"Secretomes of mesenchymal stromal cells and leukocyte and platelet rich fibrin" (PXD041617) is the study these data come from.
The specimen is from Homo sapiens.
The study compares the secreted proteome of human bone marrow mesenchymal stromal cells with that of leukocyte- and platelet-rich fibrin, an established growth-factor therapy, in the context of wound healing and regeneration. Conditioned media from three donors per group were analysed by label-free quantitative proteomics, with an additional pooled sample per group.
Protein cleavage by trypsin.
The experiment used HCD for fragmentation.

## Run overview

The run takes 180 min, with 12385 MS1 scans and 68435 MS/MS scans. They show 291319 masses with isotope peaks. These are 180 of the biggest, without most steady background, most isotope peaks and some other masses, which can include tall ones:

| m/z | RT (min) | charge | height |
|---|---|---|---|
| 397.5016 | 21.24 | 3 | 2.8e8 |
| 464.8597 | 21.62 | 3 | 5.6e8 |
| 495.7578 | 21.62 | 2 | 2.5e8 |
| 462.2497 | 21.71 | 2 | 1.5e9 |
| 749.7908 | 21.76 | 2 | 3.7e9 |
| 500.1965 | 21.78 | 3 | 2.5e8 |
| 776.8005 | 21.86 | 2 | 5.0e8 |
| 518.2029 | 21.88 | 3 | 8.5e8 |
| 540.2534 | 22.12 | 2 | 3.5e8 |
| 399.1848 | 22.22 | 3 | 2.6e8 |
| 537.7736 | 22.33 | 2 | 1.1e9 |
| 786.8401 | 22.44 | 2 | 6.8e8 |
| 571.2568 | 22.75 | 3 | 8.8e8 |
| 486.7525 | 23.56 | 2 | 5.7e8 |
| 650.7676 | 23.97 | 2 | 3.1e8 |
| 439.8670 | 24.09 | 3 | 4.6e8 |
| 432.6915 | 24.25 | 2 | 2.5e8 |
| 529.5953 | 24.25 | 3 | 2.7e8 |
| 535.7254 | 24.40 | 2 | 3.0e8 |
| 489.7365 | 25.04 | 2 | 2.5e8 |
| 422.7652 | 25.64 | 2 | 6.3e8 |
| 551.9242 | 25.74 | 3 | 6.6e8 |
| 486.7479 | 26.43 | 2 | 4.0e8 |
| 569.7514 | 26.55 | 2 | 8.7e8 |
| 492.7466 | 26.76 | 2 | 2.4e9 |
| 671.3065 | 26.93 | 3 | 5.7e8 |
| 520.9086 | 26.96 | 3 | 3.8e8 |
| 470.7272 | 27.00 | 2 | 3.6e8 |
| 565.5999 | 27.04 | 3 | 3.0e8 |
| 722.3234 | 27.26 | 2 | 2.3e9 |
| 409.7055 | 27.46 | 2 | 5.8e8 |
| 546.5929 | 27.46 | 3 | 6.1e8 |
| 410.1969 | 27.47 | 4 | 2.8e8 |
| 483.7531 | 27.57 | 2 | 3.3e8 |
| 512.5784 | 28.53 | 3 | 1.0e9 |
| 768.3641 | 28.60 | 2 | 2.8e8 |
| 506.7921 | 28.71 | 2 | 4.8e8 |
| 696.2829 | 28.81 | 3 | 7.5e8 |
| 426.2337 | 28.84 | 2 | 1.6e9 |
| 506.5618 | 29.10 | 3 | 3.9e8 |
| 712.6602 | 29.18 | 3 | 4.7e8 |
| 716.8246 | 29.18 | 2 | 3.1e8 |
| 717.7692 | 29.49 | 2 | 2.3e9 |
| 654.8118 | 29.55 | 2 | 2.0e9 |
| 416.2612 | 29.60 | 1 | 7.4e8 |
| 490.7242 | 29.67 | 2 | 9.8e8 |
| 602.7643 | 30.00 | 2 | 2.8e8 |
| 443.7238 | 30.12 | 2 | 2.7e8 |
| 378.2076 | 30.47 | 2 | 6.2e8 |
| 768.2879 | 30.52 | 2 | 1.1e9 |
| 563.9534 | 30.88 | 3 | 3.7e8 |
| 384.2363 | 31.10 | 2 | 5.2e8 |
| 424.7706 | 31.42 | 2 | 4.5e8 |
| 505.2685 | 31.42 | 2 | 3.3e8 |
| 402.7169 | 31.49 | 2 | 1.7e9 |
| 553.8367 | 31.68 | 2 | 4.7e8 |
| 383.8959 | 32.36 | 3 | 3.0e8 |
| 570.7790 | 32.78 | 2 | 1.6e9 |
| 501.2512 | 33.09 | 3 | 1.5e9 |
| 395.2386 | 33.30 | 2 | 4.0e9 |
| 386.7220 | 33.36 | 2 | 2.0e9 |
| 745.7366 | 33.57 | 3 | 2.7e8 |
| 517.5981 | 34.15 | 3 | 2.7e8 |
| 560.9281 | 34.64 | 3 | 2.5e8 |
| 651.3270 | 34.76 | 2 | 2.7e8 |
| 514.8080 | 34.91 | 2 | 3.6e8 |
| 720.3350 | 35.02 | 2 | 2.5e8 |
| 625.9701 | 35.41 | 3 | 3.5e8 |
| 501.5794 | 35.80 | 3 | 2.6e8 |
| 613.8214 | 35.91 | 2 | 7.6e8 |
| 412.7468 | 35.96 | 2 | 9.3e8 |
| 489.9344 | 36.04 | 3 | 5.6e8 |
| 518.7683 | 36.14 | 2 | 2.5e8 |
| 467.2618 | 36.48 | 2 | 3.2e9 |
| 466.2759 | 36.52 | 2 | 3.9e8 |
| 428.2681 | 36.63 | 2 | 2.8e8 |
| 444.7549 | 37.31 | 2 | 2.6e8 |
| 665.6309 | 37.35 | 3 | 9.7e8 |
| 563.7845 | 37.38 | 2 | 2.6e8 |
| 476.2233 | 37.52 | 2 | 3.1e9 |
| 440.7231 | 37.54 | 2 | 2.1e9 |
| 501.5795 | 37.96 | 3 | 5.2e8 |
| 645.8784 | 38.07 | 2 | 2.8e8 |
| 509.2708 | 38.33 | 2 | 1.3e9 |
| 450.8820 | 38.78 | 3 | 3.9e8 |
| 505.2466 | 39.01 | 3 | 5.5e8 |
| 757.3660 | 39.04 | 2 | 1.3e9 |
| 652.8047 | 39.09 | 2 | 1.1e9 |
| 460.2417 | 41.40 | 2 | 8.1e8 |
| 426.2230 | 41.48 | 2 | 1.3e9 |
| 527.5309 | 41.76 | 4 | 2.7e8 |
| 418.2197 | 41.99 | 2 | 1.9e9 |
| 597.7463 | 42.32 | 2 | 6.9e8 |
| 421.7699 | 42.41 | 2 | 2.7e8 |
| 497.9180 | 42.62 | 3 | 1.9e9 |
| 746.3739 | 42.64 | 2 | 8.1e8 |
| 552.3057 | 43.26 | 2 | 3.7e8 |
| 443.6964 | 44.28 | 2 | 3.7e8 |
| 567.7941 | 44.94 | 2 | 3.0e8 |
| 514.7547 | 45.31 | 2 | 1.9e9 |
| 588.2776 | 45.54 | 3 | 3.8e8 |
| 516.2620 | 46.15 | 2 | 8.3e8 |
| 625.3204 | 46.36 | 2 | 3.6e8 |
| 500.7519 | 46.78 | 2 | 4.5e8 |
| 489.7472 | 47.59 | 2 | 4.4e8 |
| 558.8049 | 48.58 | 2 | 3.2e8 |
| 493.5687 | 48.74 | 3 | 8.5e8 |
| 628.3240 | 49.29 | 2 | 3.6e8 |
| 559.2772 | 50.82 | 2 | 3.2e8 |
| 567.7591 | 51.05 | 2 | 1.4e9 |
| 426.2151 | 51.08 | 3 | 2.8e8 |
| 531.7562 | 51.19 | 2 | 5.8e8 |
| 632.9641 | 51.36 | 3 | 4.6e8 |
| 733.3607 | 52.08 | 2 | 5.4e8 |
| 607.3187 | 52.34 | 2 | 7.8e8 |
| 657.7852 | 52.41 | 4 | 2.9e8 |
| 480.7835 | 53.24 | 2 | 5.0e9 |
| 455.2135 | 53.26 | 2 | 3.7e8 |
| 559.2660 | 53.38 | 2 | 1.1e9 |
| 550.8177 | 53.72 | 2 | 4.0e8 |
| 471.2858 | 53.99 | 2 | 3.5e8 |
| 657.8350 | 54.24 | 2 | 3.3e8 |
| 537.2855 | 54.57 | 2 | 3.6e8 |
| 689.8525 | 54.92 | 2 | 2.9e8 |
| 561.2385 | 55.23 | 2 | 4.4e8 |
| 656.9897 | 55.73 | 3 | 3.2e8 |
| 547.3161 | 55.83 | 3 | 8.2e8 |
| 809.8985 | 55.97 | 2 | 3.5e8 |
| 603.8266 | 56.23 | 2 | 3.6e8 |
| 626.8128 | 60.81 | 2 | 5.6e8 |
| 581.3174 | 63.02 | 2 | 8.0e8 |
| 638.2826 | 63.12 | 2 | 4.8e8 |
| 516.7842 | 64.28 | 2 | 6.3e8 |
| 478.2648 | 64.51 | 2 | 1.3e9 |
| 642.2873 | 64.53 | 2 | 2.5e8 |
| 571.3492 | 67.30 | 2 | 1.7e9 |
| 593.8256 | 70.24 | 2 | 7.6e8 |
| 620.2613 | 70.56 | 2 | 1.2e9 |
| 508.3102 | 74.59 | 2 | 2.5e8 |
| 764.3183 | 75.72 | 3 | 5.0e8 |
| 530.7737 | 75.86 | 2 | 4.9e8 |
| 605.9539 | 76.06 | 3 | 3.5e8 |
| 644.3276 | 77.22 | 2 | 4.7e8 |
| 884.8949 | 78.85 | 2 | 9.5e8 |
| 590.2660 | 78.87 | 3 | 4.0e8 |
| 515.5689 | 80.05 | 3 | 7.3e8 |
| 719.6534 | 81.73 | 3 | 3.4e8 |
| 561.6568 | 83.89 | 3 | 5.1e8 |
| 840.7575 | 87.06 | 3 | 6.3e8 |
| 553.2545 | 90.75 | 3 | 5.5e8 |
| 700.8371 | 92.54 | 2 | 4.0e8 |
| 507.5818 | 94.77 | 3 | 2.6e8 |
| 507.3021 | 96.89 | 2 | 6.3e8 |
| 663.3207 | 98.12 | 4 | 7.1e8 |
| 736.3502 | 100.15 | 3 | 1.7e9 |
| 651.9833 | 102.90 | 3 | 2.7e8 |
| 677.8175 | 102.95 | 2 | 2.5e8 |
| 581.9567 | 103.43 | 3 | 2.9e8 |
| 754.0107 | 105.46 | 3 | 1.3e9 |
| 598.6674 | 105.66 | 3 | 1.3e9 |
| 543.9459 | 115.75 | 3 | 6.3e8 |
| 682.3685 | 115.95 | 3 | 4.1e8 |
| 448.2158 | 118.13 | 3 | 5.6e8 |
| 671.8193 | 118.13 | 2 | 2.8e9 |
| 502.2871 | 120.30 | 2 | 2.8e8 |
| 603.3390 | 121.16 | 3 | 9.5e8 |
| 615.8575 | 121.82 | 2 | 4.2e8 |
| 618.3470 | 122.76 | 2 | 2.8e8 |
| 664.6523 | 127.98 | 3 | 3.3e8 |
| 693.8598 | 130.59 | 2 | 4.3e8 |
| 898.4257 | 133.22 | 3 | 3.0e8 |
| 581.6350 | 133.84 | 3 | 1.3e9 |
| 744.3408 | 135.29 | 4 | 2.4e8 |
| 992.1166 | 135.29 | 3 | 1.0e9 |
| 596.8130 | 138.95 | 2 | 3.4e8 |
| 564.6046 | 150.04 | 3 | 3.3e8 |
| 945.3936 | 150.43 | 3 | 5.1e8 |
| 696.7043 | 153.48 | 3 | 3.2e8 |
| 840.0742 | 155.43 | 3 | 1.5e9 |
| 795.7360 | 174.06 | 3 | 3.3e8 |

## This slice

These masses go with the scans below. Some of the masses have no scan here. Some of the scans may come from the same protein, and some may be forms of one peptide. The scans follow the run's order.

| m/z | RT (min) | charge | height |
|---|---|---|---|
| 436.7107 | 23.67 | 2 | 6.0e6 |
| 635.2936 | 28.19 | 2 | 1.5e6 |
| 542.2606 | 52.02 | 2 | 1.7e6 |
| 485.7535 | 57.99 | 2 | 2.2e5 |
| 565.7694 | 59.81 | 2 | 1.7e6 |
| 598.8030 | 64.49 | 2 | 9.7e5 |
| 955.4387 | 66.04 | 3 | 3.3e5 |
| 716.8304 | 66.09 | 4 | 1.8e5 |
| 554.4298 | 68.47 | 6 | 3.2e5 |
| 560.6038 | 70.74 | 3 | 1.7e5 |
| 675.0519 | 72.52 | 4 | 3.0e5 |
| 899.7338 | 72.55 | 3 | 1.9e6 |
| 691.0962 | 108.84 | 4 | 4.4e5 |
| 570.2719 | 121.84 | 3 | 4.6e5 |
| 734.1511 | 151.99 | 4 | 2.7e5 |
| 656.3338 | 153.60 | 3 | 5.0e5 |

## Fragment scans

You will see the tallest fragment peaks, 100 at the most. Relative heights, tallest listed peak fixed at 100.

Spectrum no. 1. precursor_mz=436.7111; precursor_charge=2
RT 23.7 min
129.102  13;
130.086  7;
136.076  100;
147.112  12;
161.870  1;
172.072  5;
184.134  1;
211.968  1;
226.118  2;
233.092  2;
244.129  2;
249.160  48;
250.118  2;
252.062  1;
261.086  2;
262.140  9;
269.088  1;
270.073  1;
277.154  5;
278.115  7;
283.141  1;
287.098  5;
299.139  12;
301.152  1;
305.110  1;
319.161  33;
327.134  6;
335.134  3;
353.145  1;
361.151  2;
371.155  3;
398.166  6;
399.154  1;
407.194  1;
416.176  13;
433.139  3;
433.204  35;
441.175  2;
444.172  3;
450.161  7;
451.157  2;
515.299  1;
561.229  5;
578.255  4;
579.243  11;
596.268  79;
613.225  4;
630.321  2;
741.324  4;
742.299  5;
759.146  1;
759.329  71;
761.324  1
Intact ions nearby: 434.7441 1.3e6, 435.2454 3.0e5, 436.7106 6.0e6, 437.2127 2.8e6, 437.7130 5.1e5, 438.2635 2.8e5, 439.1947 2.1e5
ID: IYYNGDK
Match probability: 0.99
Source protein: Coagulation factor XIII B chain (F13B, P05160)
Peak annotations: 147.112 = y1; 262.140 = y2; 319.161 = y3; 433.204 = y4; 596.268 = y5; 759.329 = y6; 277.154 = b2; 129.102 = y1-H2O; 130.086 = y1-NH3; 244.129 = y2-H2O; 301.152 = y3-H2O; 416.176 = y4-NH3; 578.255 = y5-H2O; 579.243 = y5-NH3; 741.324 = y6-H2O; 742.299 = y6-NH3; 249.160 = a2; 172.072 = int(NG); 250.118 = int(YN-CO); 278.115 = int(YN); 287.098 = int(NGD); 299.139 = int(YY-CO); 327.134 = int(YY); 335.134 = int(YNG); 441.175 = int(YYN); 450.161 = int(YNGD); 136.076 = immonium Y

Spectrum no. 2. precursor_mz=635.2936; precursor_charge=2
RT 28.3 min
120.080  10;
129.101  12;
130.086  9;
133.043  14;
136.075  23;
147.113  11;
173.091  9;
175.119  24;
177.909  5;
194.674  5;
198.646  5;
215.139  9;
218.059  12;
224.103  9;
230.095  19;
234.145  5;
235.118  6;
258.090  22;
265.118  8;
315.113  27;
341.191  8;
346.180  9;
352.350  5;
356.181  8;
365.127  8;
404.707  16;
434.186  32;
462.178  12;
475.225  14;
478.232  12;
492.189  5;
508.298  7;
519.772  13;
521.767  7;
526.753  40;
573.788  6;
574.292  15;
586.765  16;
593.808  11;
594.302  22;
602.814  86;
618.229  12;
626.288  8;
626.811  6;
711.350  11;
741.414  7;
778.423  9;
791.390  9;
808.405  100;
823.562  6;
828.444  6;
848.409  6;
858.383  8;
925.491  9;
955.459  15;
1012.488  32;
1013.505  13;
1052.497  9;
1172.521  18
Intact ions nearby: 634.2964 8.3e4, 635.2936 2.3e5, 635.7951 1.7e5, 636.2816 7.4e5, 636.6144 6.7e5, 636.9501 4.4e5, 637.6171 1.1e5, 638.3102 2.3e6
ID: PC[Carbamidomethyl]GFPHVENGR
Match probability: 0.99
Source protein: Coagulation factor XIII B chain (F13B, P05160)
Peak annotations: 175.119 = y1; 346.180 = y3; 475.225 = y4; 574.292 = y5; 711.350 = y6; 356.181 = y6++; 808.405 = y7; 404.707 = y7++; 955.459 = y8; 478.232 = y8++; 1012.488 = y9; 1172.521 = y10; 586.765 = y10++; 258.090 = b2; 315.113 = b3; 462.178 = b4; 791.390 = y7-NH3; 230.095 = a2; 434.186 = a4; 626.288 = precursor-H2O++; 218.059 = int(C[Carbamidomethyl]G); 235.118 = int(PH); 365.127 = int(C[Carbamidomethyl]GF); 120.080 = immonium F; 133.043 = immonium C(cam)

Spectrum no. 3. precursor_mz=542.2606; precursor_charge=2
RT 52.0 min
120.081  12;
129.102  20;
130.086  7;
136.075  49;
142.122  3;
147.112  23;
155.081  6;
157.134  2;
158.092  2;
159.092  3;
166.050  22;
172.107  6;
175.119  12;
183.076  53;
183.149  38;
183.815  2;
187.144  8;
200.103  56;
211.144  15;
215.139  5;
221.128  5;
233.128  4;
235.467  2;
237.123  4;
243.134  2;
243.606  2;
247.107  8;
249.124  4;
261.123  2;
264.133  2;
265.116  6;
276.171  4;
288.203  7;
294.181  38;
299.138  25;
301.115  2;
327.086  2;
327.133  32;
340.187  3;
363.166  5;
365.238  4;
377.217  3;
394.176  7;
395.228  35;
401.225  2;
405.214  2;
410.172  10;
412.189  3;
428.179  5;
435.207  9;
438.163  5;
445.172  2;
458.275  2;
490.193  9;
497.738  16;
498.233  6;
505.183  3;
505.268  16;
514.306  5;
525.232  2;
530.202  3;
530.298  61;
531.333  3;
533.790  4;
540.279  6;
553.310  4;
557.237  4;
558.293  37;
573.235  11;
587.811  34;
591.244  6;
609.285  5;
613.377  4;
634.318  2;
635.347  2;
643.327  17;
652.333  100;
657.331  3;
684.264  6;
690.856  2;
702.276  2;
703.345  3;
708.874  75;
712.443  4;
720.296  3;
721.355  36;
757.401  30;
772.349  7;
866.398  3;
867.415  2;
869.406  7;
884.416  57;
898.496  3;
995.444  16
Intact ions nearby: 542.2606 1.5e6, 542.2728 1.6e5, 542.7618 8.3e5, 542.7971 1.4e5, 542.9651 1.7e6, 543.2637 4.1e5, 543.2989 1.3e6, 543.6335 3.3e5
ID: AQYYYTFK
Match probability: 0.99
Source protein: Coagulation factor XIII B chain (F13B, P05160)
Peak annotations: 147.112 = y1; 294.181 = y2; 395.228 = y3; 558.293 = y4; 721.355 = y5; 884.416 = y6; 200.103 = b2; 363.166 = b3; 129.102 = y1-H2O; 130.086 = y1-NH3; 276.171 = y2-H2O; 377.217 = y3-H2O; 540.279 = y4-H2O; 703.345 = y5-H2O; 995.444 = y7-NH3; 497.738 = y7-H2O++; 498.233 = y7-NH3++; 183.076 = b2-NH3; 172.107 = a2; 394.176 = int(YTF-H2O); 410.172 = int(YYT-H2O); 412.189 = int(YTF); 428.179 = int(YYT); 591.244 = int(YYYT); 120.081 = immonium F; 136.075 = immonium Y

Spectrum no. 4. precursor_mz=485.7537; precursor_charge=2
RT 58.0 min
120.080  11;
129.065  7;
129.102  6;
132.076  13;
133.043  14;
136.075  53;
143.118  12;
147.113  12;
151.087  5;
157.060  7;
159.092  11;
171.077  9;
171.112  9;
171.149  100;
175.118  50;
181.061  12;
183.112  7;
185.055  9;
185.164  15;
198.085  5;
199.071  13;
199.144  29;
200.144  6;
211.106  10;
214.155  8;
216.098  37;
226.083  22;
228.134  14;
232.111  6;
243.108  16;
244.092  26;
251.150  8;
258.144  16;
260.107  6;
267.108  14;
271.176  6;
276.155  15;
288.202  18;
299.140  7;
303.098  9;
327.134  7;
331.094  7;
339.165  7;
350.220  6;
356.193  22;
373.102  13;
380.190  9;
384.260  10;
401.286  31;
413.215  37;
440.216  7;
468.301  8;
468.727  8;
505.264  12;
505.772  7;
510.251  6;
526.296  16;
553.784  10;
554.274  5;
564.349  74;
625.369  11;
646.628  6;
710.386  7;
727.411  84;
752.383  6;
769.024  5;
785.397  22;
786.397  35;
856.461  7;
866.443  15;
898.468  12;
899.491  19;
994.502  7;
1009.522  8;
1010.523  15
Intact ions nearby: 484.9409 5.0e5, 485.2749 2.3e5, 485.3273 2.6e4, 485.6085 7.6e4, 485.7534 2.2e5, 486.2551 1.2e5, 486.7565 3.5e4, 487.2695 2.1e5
ID: NEYYLLR
Match probability: 0.99
Source protein: Coagulation factor XIII B chain (F13B, P05160)
Peak annotations: 175.118 = y1; 288.202 = y2; 401.286 = y3; 564.349 = y4; 727.411 = y5; 856.461 = y6; 244.092 = b2; 271.176 = y2-NH3; 384.260 = y3-NH3; 710.386 = y5-NH3; 226.083 = b2-H2O; 216.098 = a2; 440.216 = int(YYL); 136.075 = immonium Y

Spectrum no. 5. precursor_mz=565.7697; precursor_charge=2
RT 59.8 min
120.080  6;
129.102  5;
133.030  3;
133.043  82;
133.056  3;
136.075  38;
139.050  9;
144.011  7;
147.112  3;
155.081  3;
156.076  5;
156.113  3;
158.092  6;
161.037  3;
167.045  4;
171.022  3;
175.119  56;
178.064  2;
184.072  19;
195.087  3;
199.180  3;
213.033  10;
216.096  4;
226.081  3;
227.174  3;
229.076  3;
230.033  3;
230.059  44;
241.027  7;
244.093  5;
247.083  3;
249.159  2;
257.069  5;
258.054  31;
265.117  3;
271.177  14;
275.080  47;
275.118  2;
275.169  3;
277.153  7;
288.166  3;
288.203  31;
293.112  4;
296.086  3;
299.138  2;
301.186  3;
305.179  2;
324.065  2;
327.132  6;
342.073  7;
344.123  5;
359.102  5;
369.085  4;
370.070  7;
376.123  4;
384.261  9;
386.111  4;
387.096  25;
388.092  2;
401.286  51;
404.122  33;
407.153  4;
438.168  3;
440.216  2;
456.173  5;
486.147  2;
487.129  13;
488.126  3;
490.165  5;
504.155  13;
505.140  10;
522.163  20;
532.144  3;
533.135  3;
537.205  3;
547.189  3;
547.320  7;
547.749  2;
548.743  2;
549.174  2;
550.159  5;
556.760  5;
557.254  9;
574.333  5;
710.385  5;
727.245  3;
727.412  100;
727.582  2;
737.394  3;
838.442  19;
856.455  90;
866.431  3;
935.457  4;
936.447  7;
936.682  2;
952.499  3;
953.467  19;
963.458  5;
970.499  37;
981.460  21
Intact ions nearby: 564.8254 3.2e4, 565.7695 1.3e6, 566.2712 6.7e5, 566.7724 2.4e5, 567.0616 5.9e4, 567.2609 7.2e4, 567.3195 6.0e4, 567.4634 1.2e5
Relative to scan 4, the neutral mass is about 160.03 Da heavier. Recurring here: scan 4's y1, y2, y3, y5 and y6. Shifted by that mass: that scan's b2 to 404.122 (b3 here).
ID: C[Carbamidomethyl]NEYYLLR
Match probability: 0.99
Source protein: Coagulation factor XIII B chain (F13B, P05160)
Peak annotations: 175.119 = y1; 288.203 = y2; 401.286 = y3; 727.412 = y5; 856.455 = y6; 970.499 = y7; 275.080 = b2; 404.122 = b3; 158.092 = y1-NH3; 271.177 = y2-NH3; 384.261 = y3-NH3; 547.320 = y4-NH3; 710.385 = y5-NH3; 838.442 = y6-H2O; 953.467 = y7-NH3; 257.069 = b2-H2O; 258.054 = b2-NH3; 386.111 = b3-H2O; 387.096 = b3-NH3; 549.174 = b4-H2O; 550.159 = b4-NH3; 133.043 = a1; 247.083 = a2; 556.760 = precursor-H2O++; 557.254 = precursor-NH3++; 199.180 = int(LL-CO); 216.096 = int(NE-CO); 226.081 = int(NE-H2O); 227.174 = int(LL); 244.093 = int(NE); 249.159 = int(YL-CO); 265.117 = int(EY-CO); 277.153 = int(YL); 293.112 = int(EY); 299.138 = int(YY-CO); 327.132 = int(YY); 407.153 = int(NEY); 438.168 = int(EYY-H2O); 440.216 = int(YYL); 456.173 = int(EYY); 136.075 = immonium Y

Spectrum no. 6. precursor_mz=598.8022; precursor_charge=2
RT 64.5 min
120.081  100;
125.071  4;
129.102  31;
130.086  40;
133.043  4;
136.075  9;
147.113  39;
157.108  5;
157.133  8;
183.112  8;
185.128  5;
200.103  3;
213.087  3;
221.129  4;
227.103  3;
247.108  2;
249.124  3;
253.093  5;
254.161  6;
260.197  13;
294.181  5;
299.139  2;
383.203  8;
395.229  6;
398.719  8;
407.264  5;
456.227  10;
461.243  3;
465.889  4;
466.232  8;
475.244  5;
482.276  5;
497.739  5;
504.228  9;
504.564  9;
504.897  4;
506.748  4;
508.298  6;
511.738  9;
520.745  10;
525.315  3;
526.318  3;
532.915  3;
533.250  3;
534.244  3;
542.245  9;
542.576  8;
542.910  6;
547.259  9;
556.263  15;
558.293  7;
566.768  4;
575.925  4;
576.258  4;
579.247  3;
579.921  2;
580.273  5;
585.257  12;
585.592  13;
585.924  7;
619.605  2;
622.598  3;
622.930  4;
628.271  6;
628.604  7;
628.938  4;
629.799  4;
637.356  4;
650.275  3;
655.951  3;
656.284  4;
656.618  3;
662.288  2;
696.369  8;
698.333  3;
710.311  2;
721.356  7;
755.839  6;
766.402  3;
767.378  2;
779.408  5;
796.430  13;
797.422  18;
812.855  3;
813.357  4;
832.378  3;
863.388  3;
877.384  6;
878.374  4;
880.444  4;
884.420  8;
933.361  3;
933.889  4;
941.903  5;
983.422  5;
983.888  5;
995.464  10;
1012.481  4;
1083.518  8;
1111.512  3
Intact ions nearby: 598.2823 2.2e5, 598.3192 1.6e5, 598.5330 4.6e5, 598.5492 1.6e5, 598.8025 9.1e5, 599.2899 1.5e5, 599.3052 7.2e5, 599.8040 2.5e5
Relative to scan 3, this peptide measures about 113.08 Da heavier. The peaks in common include scan 3's y1, y2, y3, y4, y5 and y6.
ID: IAQYYYTFK
Match probability: 0.99
Source protein: Coagulation factor XIII B chain (F13B, P05160)
Peak annotations: 147.113 = y1; 294.181 = y2; 395.229 = y3; 558.293 = y4; 721.356 = y5; 884.420 = y6; 1012.481 = y7; 506.748 = y7++; 1083.518 = y8; 185.128 = b2; 129.102 = y1-H2O; 130.086 = y1-NH3; 497.739 = y7-H2O++; 533.250 = y8-H2O++; 157.133 = a2; 120.081 = immonium F; 136.075 = immonium Y

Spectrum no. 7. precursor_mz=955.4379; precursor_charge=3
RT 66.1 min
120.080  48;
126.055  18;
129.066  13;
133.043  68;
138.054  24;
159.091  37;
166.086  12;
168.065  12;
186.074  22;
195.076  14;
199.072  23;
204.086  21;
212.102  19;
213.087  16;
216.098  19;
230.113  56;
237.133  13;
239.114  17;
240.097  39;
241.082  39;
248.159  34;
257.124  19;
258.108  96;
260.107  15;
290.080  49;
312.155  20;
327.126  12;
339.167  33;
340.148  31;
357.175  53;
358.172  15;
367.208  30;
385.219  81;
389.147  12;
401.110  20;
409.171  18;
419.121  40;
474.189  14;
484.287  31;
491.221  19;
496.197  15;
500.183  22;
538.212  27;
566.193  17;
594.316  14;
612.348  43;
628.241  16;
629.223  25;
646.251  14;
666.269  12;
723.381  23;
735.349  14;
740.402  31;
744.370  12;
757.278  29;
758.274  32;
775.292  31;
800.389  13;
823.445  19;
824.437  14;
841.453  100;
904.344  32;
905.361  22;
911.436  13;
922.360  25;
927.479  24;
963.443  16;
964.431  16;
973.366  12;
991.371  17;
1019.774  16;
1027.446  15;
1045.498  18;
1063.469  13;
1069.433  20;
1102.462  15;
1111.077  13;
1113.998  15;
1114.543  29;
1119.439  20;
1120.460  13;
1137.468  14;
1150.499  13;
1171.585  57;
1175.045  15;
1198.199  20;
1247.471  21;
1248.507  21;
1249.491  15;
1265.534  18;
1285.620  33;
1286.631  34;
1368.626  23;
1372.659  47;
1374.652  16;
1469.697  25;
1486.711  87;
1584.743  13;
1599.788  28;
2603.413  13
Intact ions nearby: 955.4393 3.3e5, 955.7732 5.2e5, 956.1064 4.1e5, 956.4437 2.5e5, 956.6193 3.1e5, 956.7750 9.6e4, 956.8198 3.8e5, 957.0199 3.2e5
ID: QEVC[Carbamidomethyl]EEFSQQLNSNGC[Carbamidomethyl]ITQQVHTK
Match probability: 0.99
Source protein: Pregnancy zone protein (PZP, P20742)
Peak annotations: 248.159 = y2; 385.219 = y3; 484.287 = y4; 612.348 = y5; 740.402 = y6; 841.453 = y7; 1171.585 = y10; 1285.620 = y11; 1372.659 = y12; 1486.711 = y13; 1599.788 = y14; 800.389 = y14++; 1045.498 = y18++; 1368.626 = y23++; 258.108 = b2; 357.175 = b3; 646.251 = b5; 775.292 = b6; 922.360 = b7; 1137.468 = b9; 367.208 = y3-H2O; 723.381 = y6-NH3; 823.445 = y7-H2O; 824.437 = y7-NH3; 1469.697 = y13-NH3; 735.349 = y13-NH3++; 963.443 = y17-NH3++; 240.097 = b2-H2O; 241.082 = b2-NH3; 339.167 = b3-H2O; 340.148 = b3-NH3; 500.183 = b4-NH3; 628.241 = b5-H2O; 629.223 = b5-NH3; 757.278 = b6-H2O; 758.274 = b6-NH3; 904.344 = b7-H2O; 991.371 = b8-H2O; 1119.439 = b9-H2O; 230.113 = a2; 216.098 = int(SQ); 237.133 = int(VH); 239.114 = int(HT); 257.124 = int(QQ); 260.107 = int(VC[Carbamidomethyl]); 290.080 = int(C[Carbamidomethyl]E); 358.172 = int(TQQ); 389.147 = int(EVC[Carbamidomethyl]); 401.110 = int(C[Carbamidomethyl]EE-H2O); 419.121 = int(C[Carbamidomethyl]EE); 491.221 = int(FSQQ); 566.193 = int(C[Carbamidomethyl]EEF); 120.080 = immonium F; 133.043 = immonium C(cam); 1286.631 = y11 isotope

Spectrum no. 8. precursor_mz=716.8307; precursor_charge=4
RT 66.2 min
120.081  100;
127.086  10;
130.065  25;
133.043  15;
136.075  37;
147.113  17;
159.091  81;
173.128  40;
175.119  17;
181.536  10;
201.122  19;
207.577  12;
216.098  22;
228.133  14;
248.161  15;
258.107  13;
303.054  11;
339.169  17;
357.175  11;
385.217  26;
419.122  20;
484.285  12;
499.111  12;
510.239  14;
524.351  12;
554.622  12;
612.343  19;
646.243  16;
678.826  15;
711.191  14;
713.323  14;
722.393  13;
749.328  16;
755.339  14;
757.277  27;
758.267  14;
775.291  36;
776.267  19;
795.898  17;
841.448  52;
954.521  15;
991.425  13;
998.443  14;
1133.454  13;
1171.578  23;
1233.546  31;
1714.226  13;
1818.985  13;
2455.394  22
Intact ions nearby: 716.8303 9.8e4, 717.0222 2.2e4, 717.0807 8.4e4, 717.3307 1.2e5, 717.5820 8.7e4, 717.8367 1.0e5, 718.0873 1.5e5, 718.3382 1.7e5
The same neutral mass as scan 7, at another charge and at about the same time. The peaks in common include that scan's b5, b6, y2, y3, y4, y5, y7 and y10.
ID: QEVC[Carbamidomethyl]EEFSQQLNSNGC[Carbamidomethyl]ITQQVHTK
Match probability: 0.99
Source protein: Pregnancy zone protein (PZP, P20742)
Peak annotations: 147.113 = y1; 248.161 = y2; 385.217 = y3; 484.285 = y4; 612.343 = y5; 841.448 = y7; 954.521 = y8; 1171.578 = y10; 258.107 = b2; 357.175 = b3; 646.243 = b5; 775.291 = b6; 722.393 = y6-H2O; 339.169 = b3-H2O; 757.277 = b6-H2O; 758.267 = b6-NH3; 216.098 = int(SQ); 228.133 = int(LN); 419.122 = int(C[Carbamidomethyl]EE); 120.081 = immonium F; 133.043 = immonium C(cam)

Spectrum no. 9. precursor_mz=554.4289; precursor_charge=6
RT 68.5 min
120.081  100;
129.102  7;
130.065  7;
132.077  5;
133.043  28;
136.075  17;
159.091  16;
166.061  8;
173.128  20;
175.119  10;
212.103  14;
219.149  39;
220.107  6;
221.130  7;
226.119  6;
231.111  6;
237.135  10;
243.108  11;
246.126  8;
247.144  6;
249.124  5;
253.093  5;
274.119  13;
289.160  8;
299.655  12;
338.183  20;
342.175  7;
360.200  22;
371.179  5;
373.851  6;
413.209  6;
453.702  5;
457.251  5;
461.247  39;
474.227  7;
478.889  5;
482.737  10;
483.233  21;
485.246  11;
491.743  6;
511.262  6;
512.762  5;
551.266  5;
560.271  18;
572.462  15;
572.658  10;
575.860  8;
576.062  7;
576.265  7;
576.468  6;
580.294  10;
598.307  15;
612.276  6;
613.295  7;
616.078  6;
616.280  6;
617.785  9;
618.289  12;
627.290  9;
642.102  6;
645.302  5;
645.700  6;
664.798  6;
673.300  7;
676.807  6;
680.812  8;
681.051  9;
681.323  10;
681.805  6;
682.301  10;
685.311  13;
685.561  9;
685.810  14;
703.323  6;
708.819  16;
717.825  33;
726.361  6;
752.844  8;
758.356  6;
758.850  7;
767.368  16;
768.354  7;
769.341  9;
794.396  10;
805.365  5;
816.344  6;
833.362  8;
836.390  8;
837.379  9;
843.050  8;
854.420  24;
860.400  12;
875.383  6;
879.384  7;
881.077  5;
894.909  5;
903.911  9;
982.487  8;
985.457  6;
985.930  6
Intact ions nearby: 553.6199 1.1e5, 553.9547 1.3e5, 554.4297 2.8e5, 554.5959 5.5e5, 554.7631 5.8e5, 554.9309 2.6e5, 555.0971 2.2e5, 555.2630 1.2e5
ID: VFTVHPNLC[Carbamidomethyl]FHYSWVAEDHQGAQHTANR
Match probability: 0.99
Source protein: Pregnancy zone protein (PZP, P20742)
Peak annotations: 175.119 = y1; 289.160 = y2; 360.200 = y3; 461.247 = y4; 598.307 = y5; 299.655 = y5++; 726.361 = y6; 854.420 = y8; 982.487 = y9; 491.743 = y9++; 560.271 = y10++; 373.851 = y10+++; 617.785 = y11++; 682.301 = y12++; 717.825 = y13++; 478.889 = y13+++; 767.368 = y14++; 860.400 = y15++; 903.911 = y16++; 985.457 = y17++; 805.365 = y20+++; 843.050 = y21+++; 881.077 = y22+++; 247.144 = b2; 758.356 = b12++; 894.909 = b14++; 580.294 = y5-H2O; 837.379 = y8-NH3; 482.737 = y9-H2O++; 483.233 = y9-NH3++; 551.266 = y10-H2O++; 673.300 = y12-H2O++; 708.819 = y13-H2O++; 758.850 = y14-NH3++; 219.149 = a2; 212.103 = int(PN); 221.130 = int(FT-CO); 231.111 = int(FT-H2O); 237.135 = int(VH); 246.126 = int(SW-CO); 249.124 = int(FT); 253.093 = int(DH); 274.119 = int(SW); 338.183 = int(TVH); 485.246 = int(FTVH); 769.341 = int(PNLC[Carbamidomethyl]FH); 120.081 = immonium F; 133.043 = immonium C(cam); 136.075 = immonium Y; 159.091 = immonium W; 618.289 = y11++ isotope

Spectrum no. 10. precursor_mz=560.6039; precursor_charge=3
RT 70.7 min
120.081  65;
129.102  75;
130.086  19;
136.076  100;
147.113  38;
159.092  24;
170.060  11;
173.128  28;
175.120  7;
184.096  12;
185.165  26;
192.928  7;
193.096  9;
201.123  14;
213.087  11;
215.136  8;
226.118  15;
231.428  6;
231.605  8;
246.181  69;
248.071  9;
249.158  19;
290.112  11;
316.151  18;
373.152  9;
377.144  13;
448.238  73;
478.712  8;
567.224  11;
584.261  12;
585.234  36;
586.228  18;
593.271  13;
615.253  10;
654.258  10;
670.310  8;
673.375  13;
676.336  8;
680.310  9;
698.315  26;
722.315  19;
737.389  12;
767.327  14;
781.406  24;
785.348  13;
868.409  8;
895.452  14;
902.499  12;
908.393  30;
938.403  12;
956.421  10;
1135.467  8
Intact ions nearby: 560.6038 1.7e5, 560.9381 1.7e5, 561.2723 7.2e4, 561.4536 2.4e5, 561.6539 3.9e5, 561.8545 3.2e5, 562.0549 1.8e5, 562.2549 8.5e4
ID: C[Pyro-carbamidomethyl]TKPDLSNGYISDVK
Match probability: 0.70
Source protein: Coagulation factor XIII B chain (F13B, P05160), if the peptide is right
Peak annotations: 147.113 = y1; 246.181 = y2; 448.238 = y4; 781.406 = y7; 895.452 = y8; 373.152 = b3; 585.234 = b5; 698.315 = b6; 785.348 = b7; 956.421 = b9; 478.712 = b9++; 129.102 = y1-H2O; 130.086 = y1-NH3; 567.224 = b5-H2O; 680.310 = b6-H2O; 767.327 = b7-H2O; 938.403 = b9-H2O; 173.128 = int(LS-CO); 201.123 = int(LS); 213.087 = int(PD); 316.151 = int(DLS); 136.076 = immonium Y

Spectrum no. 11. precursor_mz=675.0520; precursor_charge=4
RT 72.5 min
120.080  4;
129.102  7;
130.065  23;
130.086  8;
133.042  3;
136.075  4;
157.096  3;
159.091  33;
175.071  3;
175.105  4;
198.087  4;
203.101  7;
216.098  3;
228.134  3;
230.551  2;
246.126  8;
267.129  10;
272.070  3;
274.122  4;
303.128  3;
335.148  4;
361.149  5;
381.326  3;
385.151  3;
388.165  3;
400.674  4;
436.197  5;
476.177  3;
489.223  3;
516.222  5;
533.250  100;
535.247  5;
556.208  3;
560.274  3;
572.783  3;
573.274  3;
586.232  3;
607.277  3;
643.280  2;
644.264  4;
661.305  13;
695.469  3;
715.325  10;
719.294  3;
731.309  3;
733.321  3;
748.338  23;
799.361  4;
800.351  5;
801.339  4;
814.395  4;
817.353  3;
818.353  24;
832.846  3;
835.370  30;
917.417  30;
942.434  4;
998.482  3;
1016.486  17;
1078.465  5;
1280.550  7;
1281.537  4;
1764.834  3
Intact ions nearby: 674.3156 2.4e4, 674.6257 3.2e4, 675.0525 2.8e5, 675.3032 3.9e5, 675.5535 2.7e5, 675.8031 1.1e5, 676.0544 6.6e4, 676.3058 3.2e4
ID: TTGGKDEEVVQC[Carbamidomethyl]LSDGWSSQPTC[Carbamidomethyl]R
Match probability: 0.99
Source protein: Coagulation factor XIII B chain (F13B, P05160)
Peak annotations: 335.148 = y2; 436.197 = y3; 533.250 = y4; 267.129 = y4++; 661.305 = y5; 748.338 = y6; 835.370 = y7; 1078.465 = y9; 1280.550 = y11; 203.101 = b2; 560.274 = b6; 818.353 = b8; 917.417 = b9; 1016.486 = b10; 572.783 = b11++; 516.222 = y4-NH3; 731.309 = y6-NH3; 817.353 = y7-H2O; 832.846 = y14-NH3++; 800.351 = b8-H2O; 801.339 = b8-NH3; 400.674 = b8-H2O++; 998.482 = b10-H2O; 175.105 = a2; 175.071 = int(SS); 198.087 = int(SQ-H2O); 216.098 = int(SQ); 228.134 = int(VQ); 246.126 = int(C[Carbamidomethyl]L-CO); 274.122 = int(C[Carbamidomethyl]L); 303.128 = int(SSQ); 361.149 = int(WSS); 388.165 = int(VQC[Carbamidomethyl]); 476.177 = int(C[Carbamidomethyl]LSD); 133.042 = immonium C(cam); 159.091 = immonium W

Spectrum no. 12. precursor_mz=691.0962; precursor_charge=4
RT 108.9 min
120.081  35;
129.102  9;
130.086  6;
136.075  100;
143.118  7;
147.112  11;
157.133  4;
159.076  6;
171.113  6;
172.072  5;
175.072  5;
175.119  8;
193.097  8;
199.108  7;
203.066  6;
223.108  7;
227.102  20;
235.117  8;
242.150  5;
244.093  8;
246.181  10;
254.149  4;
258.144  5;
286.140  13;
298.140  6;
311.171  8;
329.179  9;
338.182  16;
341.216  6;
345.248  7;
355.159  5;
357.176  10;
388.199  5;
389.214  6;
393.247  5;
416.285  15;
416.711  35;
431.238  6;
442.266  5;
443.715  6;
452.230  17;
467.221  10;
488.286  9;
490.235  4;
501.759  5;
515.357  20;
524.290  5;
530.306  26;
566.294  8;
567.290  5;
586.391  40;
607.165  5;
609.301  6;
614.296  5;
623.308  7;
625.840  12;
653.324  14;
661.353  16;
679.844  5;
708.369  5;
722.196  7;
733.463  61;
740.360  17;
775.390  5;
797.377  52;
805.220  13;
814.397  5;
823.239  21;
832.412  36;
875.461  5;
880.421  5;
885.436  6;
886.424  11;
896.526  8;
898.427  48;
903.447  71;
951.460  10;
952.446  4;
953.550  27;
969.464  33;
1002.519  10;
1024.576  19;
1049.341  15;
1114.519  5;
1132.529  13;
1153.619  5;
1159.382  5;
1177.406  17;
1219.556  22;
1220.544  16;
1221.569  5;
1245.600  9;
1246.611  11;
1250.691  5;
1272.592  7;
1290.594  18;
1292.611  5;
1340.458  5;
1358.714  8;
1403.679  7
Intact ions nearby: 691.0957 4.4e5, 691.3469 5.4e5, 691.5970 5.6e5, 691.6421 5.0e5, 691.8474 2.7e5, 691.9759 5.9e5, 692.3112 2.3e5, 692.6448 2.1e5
ID: HPPVVMNGAVADGILASYATGSSVEYR
Match probability: 0.99
Source protein: Coagulation factor XIII B chain (F13B, P05160)
Peak annotations: 175.119 = y1; 338.182 = y2; 467.221 = y3; 566.294 = y4; 653.324 = y5; 740.360 = y6; 797.377 = y7; 898.427 = y8; 969.464 = y9; 1132.529 = y10; 1219.556 = y11; 1290.594 = y12; 1403.679 = y13; 880.421 = y17++; 235.117 = b2; 431.238 = b4; 530.306 = b5; 661.353 = b6; 775.390 = b7; 388.199 = b7++; 832.412 = b8; 416.711 = b8++; 903.447 = b9; 452.230 = b9++; 1002.519 = b10; 501.759 = b10++; 1245.600 = b13; 623.308 = b13++; 679.844 = b14++; 951.460 = y9-H2O; 952.446 = y9-NH3; 1114.519 = y10-H2O; 1272.592 = y12-H2O; 814.397 = b8-H2O; 885.436 = b9-H2O; 886.424 = b9-NH3; 443.715 = b9-NH3++; 614.296 = b13-H2O++; 875.461 = a9; 143.118 = int(AV-CO); 159.076 = int(AS); 171.113 = int(AV); 172.072 = int(NG); 175.072 = int(SS); 242.150 = int(AVA); 244.093 = int(ADG); 286.140 = int(VAD); 357.176 = int(AVAD); 393.247 = int(PPVV); 524.290 = int(PPVVM); 136.075 = immonium Y; 1246.611 = b13 isotope

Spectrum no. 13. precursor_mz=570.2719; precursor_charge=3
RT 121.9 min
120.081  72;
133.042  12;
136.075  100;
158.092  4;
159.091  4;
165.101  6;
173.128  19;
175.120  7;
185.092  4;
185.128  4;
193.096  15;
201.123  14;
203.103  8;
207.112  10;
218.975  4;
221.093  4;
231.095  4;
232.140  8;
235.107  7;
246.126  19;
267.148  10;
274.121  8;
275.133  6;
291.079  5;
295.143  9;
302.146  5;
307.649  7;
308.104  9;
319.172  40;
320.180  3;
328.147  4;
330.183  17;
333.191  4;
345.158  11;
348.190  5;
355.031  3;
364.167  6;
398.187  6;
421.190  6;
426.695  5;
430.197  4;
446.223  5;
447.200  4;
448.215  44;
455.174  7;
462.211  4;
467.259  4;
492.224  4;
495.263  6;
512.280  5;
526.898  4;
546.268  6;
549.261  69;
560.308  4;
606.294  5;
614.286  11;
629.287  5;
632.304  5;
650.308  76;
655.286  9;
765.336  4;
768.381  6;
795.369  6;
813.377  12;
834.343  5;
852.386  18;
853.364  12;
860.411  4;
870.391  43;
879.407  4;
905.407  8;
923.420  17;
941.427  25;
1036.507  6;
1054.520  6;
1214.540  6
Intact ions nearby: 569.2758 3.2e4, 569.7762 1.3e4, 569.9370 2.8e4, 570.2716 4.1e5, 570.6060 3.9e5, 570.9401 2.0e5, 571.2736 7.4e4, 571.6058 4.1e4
ID: LSFFC[Carbamidomethyl]LAGYTTESGR
Match probability: 0.99
Source protein: Coagulation factor XIII B chain (F13B, P05160)
Peak annotations: 175.120 = y1; 232.140 = y2; 319.172 = y3; 448.215 = y4; 549.261 = y5; 275.133 = y5++; 650.308 = y6; 813.377 = y7; 870.391 = y8; 941.427 = y9; 1054.520 = y10; 1214.540 = y11; 201.123 = b2; 348.190 = b3; 495.263 = b4; 655.286 = b5; 768.381 = b6; 158.092 = y1-NH3; 302.146 = y3-NH3; 430.197 = y4-H2O; 632.304 = y6-H2O; 795.369 = y7-H2O; 398.187 = y7-H2O++; 852.386 = y8-H2O; 853.364 = y8-NH3; 426.695 = y8-H2O++; 923.420 = y9-H2O; 462.211 = y9-H2O++; 1036.507 = y10-H2O; 330.183 = b3-H2O; 173.128 = a2; 185.092 = int(TT-H2O); 185.128 = int(LA); 193.096 = int(GY-CO); 203.103 = int(TT); 207.112 = int(SF-CO); 221.093 = int(GY); 231.095 = int(TE); 235.107 = int(SF); 246.126 = int(C[Carbamidomethyl]L-CO); 267.148 = int(FF-CO); 274.121 = int(C[Carbamidomethyl]L); 295.143 = int(FF); 308.104 = int(FC[Carbamidomethyl]); 345.158 = int(C[Carbamidomethyl]LA); 421.190 = int(FC[Carbamidomethyl]L); 455.174 = int(FFC[Carbamidomethyl]); 492.224 = int(FC[Carbamidomethyl]LA); 120.081 = immonium F; 133.042 = immonium C(cam); 136.075 = immonium Y

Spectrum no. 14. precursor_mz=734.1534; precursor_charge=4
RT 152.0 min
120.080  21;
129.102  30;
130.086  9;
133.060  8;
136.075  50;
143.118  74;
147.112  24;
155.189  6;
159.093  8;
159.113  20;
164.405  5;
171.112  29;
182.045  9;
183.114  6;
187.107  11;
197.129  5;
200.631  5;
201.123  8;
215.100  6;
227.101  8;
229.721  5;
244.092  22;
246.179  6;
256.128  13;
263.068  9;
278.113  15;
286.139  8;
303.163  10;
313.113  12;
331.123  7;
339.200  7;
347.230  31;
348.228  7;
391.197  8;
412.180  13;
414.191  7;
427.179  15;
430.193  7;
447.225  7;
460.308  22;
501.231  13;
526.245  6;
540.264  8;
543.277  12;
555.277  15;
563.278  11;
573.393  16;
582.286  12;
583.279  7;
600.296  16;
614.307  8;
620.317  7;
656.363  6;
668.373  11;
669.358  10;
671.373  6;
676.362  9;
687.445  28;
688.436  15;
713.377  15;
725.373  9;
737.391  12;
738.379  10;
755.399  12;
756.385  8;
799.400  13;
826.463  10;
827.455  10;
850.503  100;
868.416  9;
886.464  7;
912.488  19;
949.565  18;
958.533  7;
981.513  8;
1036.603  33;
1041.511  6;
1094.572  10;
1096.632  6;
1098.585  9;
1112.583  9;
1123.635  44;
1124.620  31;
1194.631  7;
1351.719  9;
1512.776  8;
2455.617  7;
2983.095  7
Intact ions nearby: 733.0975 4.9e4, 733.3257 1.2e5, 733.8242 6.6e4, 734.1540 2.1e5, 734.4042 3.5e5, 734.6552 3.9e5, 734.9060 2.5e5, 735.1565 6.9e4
ID: AVDQSVLLMKPEAELSVSSVYNLLTVK
Match probability: 0.99
Source protein: Pregnancy zone protein (PZP, P20742)
Peak annotations: 147.112 = y1; 246.179 = y2; 347.230 = y3; 460.308 = y4; 573.393 = y5; 687.445 = y6; 850.503 = y7; 949.565 = y8; 1036.603 = y9; 1123.635 = y10; 171.112 = b2; 286.139 = b3; 414.191 = b4; 501.231 = b5; 600.296 = b6; 713.377 = b7; 826.463 = b8; 656.363 = b12++; 756.385 = b14++; 129.102 = y1-H2O; 130.086 = y1-NH3; 582.286 = b6-H2O; 583.279 = b6-NH3; 143.118 = a2; 159.113 = int(SV-CO); 183.114 = int(LS-H2O); 187.107 = int(SV); 201.123 = int(LS); 215.100 = int(VD); 227.101 = int(PE); 244.092 = int(DQ); 278.113 = int(YN); 313.113 = int(DQS-H2O); 331.123 = int(DQS); 391.197 = int(YNL); 427.179 = int(PEAE); 430.193 = int(VDQS); 540.264 = int(PEAEL); 136.075 = immonium Y

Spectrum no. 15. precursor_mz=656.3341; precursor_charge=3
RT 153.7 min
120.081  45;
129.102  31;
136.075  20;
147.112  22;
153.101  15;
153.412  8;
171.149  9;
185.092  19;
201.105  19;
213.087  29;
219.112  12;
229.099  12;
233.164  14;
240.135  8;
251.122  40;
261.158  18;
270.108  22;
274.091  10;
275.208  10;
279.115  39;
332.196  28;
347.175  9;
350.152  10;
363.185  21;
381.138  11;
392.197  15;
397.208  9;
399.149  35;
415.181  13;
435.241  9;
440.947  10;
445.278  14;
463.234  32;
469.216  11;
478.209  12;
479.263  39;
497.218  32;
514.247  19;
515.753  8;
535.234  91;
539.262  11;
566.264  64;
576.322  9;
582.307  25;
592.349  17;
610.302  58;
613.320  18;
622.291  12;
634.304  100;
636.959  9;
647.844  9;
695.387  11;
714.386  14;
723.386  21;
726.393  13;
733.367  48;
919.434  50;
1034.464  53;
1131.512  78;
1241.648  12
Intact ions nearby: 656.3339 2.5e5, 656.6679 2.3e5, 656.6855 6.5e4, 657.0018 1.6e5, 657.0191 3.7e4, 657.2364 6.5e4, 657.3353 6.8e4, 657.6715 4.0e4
ID: MFIFAILPDGEVVGDSEK
Match probability: 0.99
Source protein: Pregnancy zone protein (PZP, P20742)
Peak annotations: 147.112 = y1; 363.185 = y3; 478.209 = y4; 535.234 = y5; 634.304 = y6; 733.367 = y7; 919.434 = y9; 1034.464 = y10; 1131.512 = y11; 566.264 = y11++; 279.115 = b2; 392.197 = b3; 539.262 = b4; 610.302 = b5; 723.386 = b6; 129.102 = y1-H2O; 251.122 = a2; 582.307 = a5; 185.092 = int(PD-CO); 213.087 = int(PD); 219.112 = int(FA); 233.164 = int(FI-CO); 261.158 = int(FI); 270.108 = int(PDG); 332.196 = int(IFA); 399.149 = int(PDGE); 445.278 = int(IFAI); 479.263 = int(FIFA); 120.081 = immonium F

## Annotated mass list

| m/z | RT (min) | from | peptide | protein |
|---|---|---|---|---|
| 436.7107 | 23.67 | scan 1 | IYYNGDK | F13B |
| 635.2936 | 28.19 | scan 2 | PC[Carbamidomethyl]GFPHVENGR | F13B |
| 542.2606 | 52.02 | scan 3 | AQYYYTFK | F13B |
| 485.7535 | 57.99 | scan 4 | NEYYLLR | F13B |
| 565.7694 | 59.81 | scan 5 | C[Carbamidomethyl]NEYYLLR | F13B |
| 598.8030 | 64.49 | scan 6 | IAQYYYTFK | F13B |
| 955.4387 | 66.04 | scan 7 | QEVC[Carbamidomethyl]EEFSQQLNSNGC[Carbamidomethyl]ITQQVHTK | PZP |
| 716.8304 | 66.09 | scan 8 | QEVC[Carbamidomethyl]EEFSQQLNSNGC[Carbamidomethyl]ITQQVHTK | PZP |
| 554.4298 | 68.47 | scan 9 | VFTVHPNLC[Carbamidomethyl]FHYSWVAEDHQGAQHTANR | PZP |
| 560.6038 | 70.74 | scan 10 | C[Pyro-carbamidomethyl]TKPDLSNGYISDVK (uncertain) | F13B, if the peptide is right |
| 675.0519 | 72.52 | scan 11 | TTGGKDEEVVQC[Carbamidomethyl]LSDGWSSQPTC[Carbamidomethyl]R | F13B |
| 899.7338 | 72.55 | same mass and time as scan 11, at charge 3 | TTGGKDEEVVQC[Carbamidomethyl]LSDGWSSQPTC[Carbamidomethyl]R | F13B |
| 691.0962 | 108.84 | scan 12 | HPPVVMNGAVADGILASYATGSSVEYR | F13B |
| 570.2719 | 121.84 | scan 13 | LSFFC[Carbamidomethyl]LAGYTTESGR | F13B |
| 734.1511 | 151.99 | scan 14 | AVDQSVLLMKPEAELSVSSVYNLLTVK | PZP |
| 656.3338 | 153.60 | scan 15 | MFIFAILPDGEVVGDSEK | PZP |

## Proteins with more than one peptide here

- Scans 1, 2, 3, 4, 5, 6, 11, 12 and 13: 9 peptides of Coagulation factor XIII B chain (F13B, P05160). These scans cover residues 24-43, 55-69, 124-147, 353-359 and 398-432 of its 661 residues. Scan 10 may belong here too.
- Scans 7, 8, 9, 14 and 15: 4 peptides of Pregnancy zone protein (PZP, P20742). These scans cover residues 280-303, 419-446, 536-553 and 595-621 of its 1482 residues.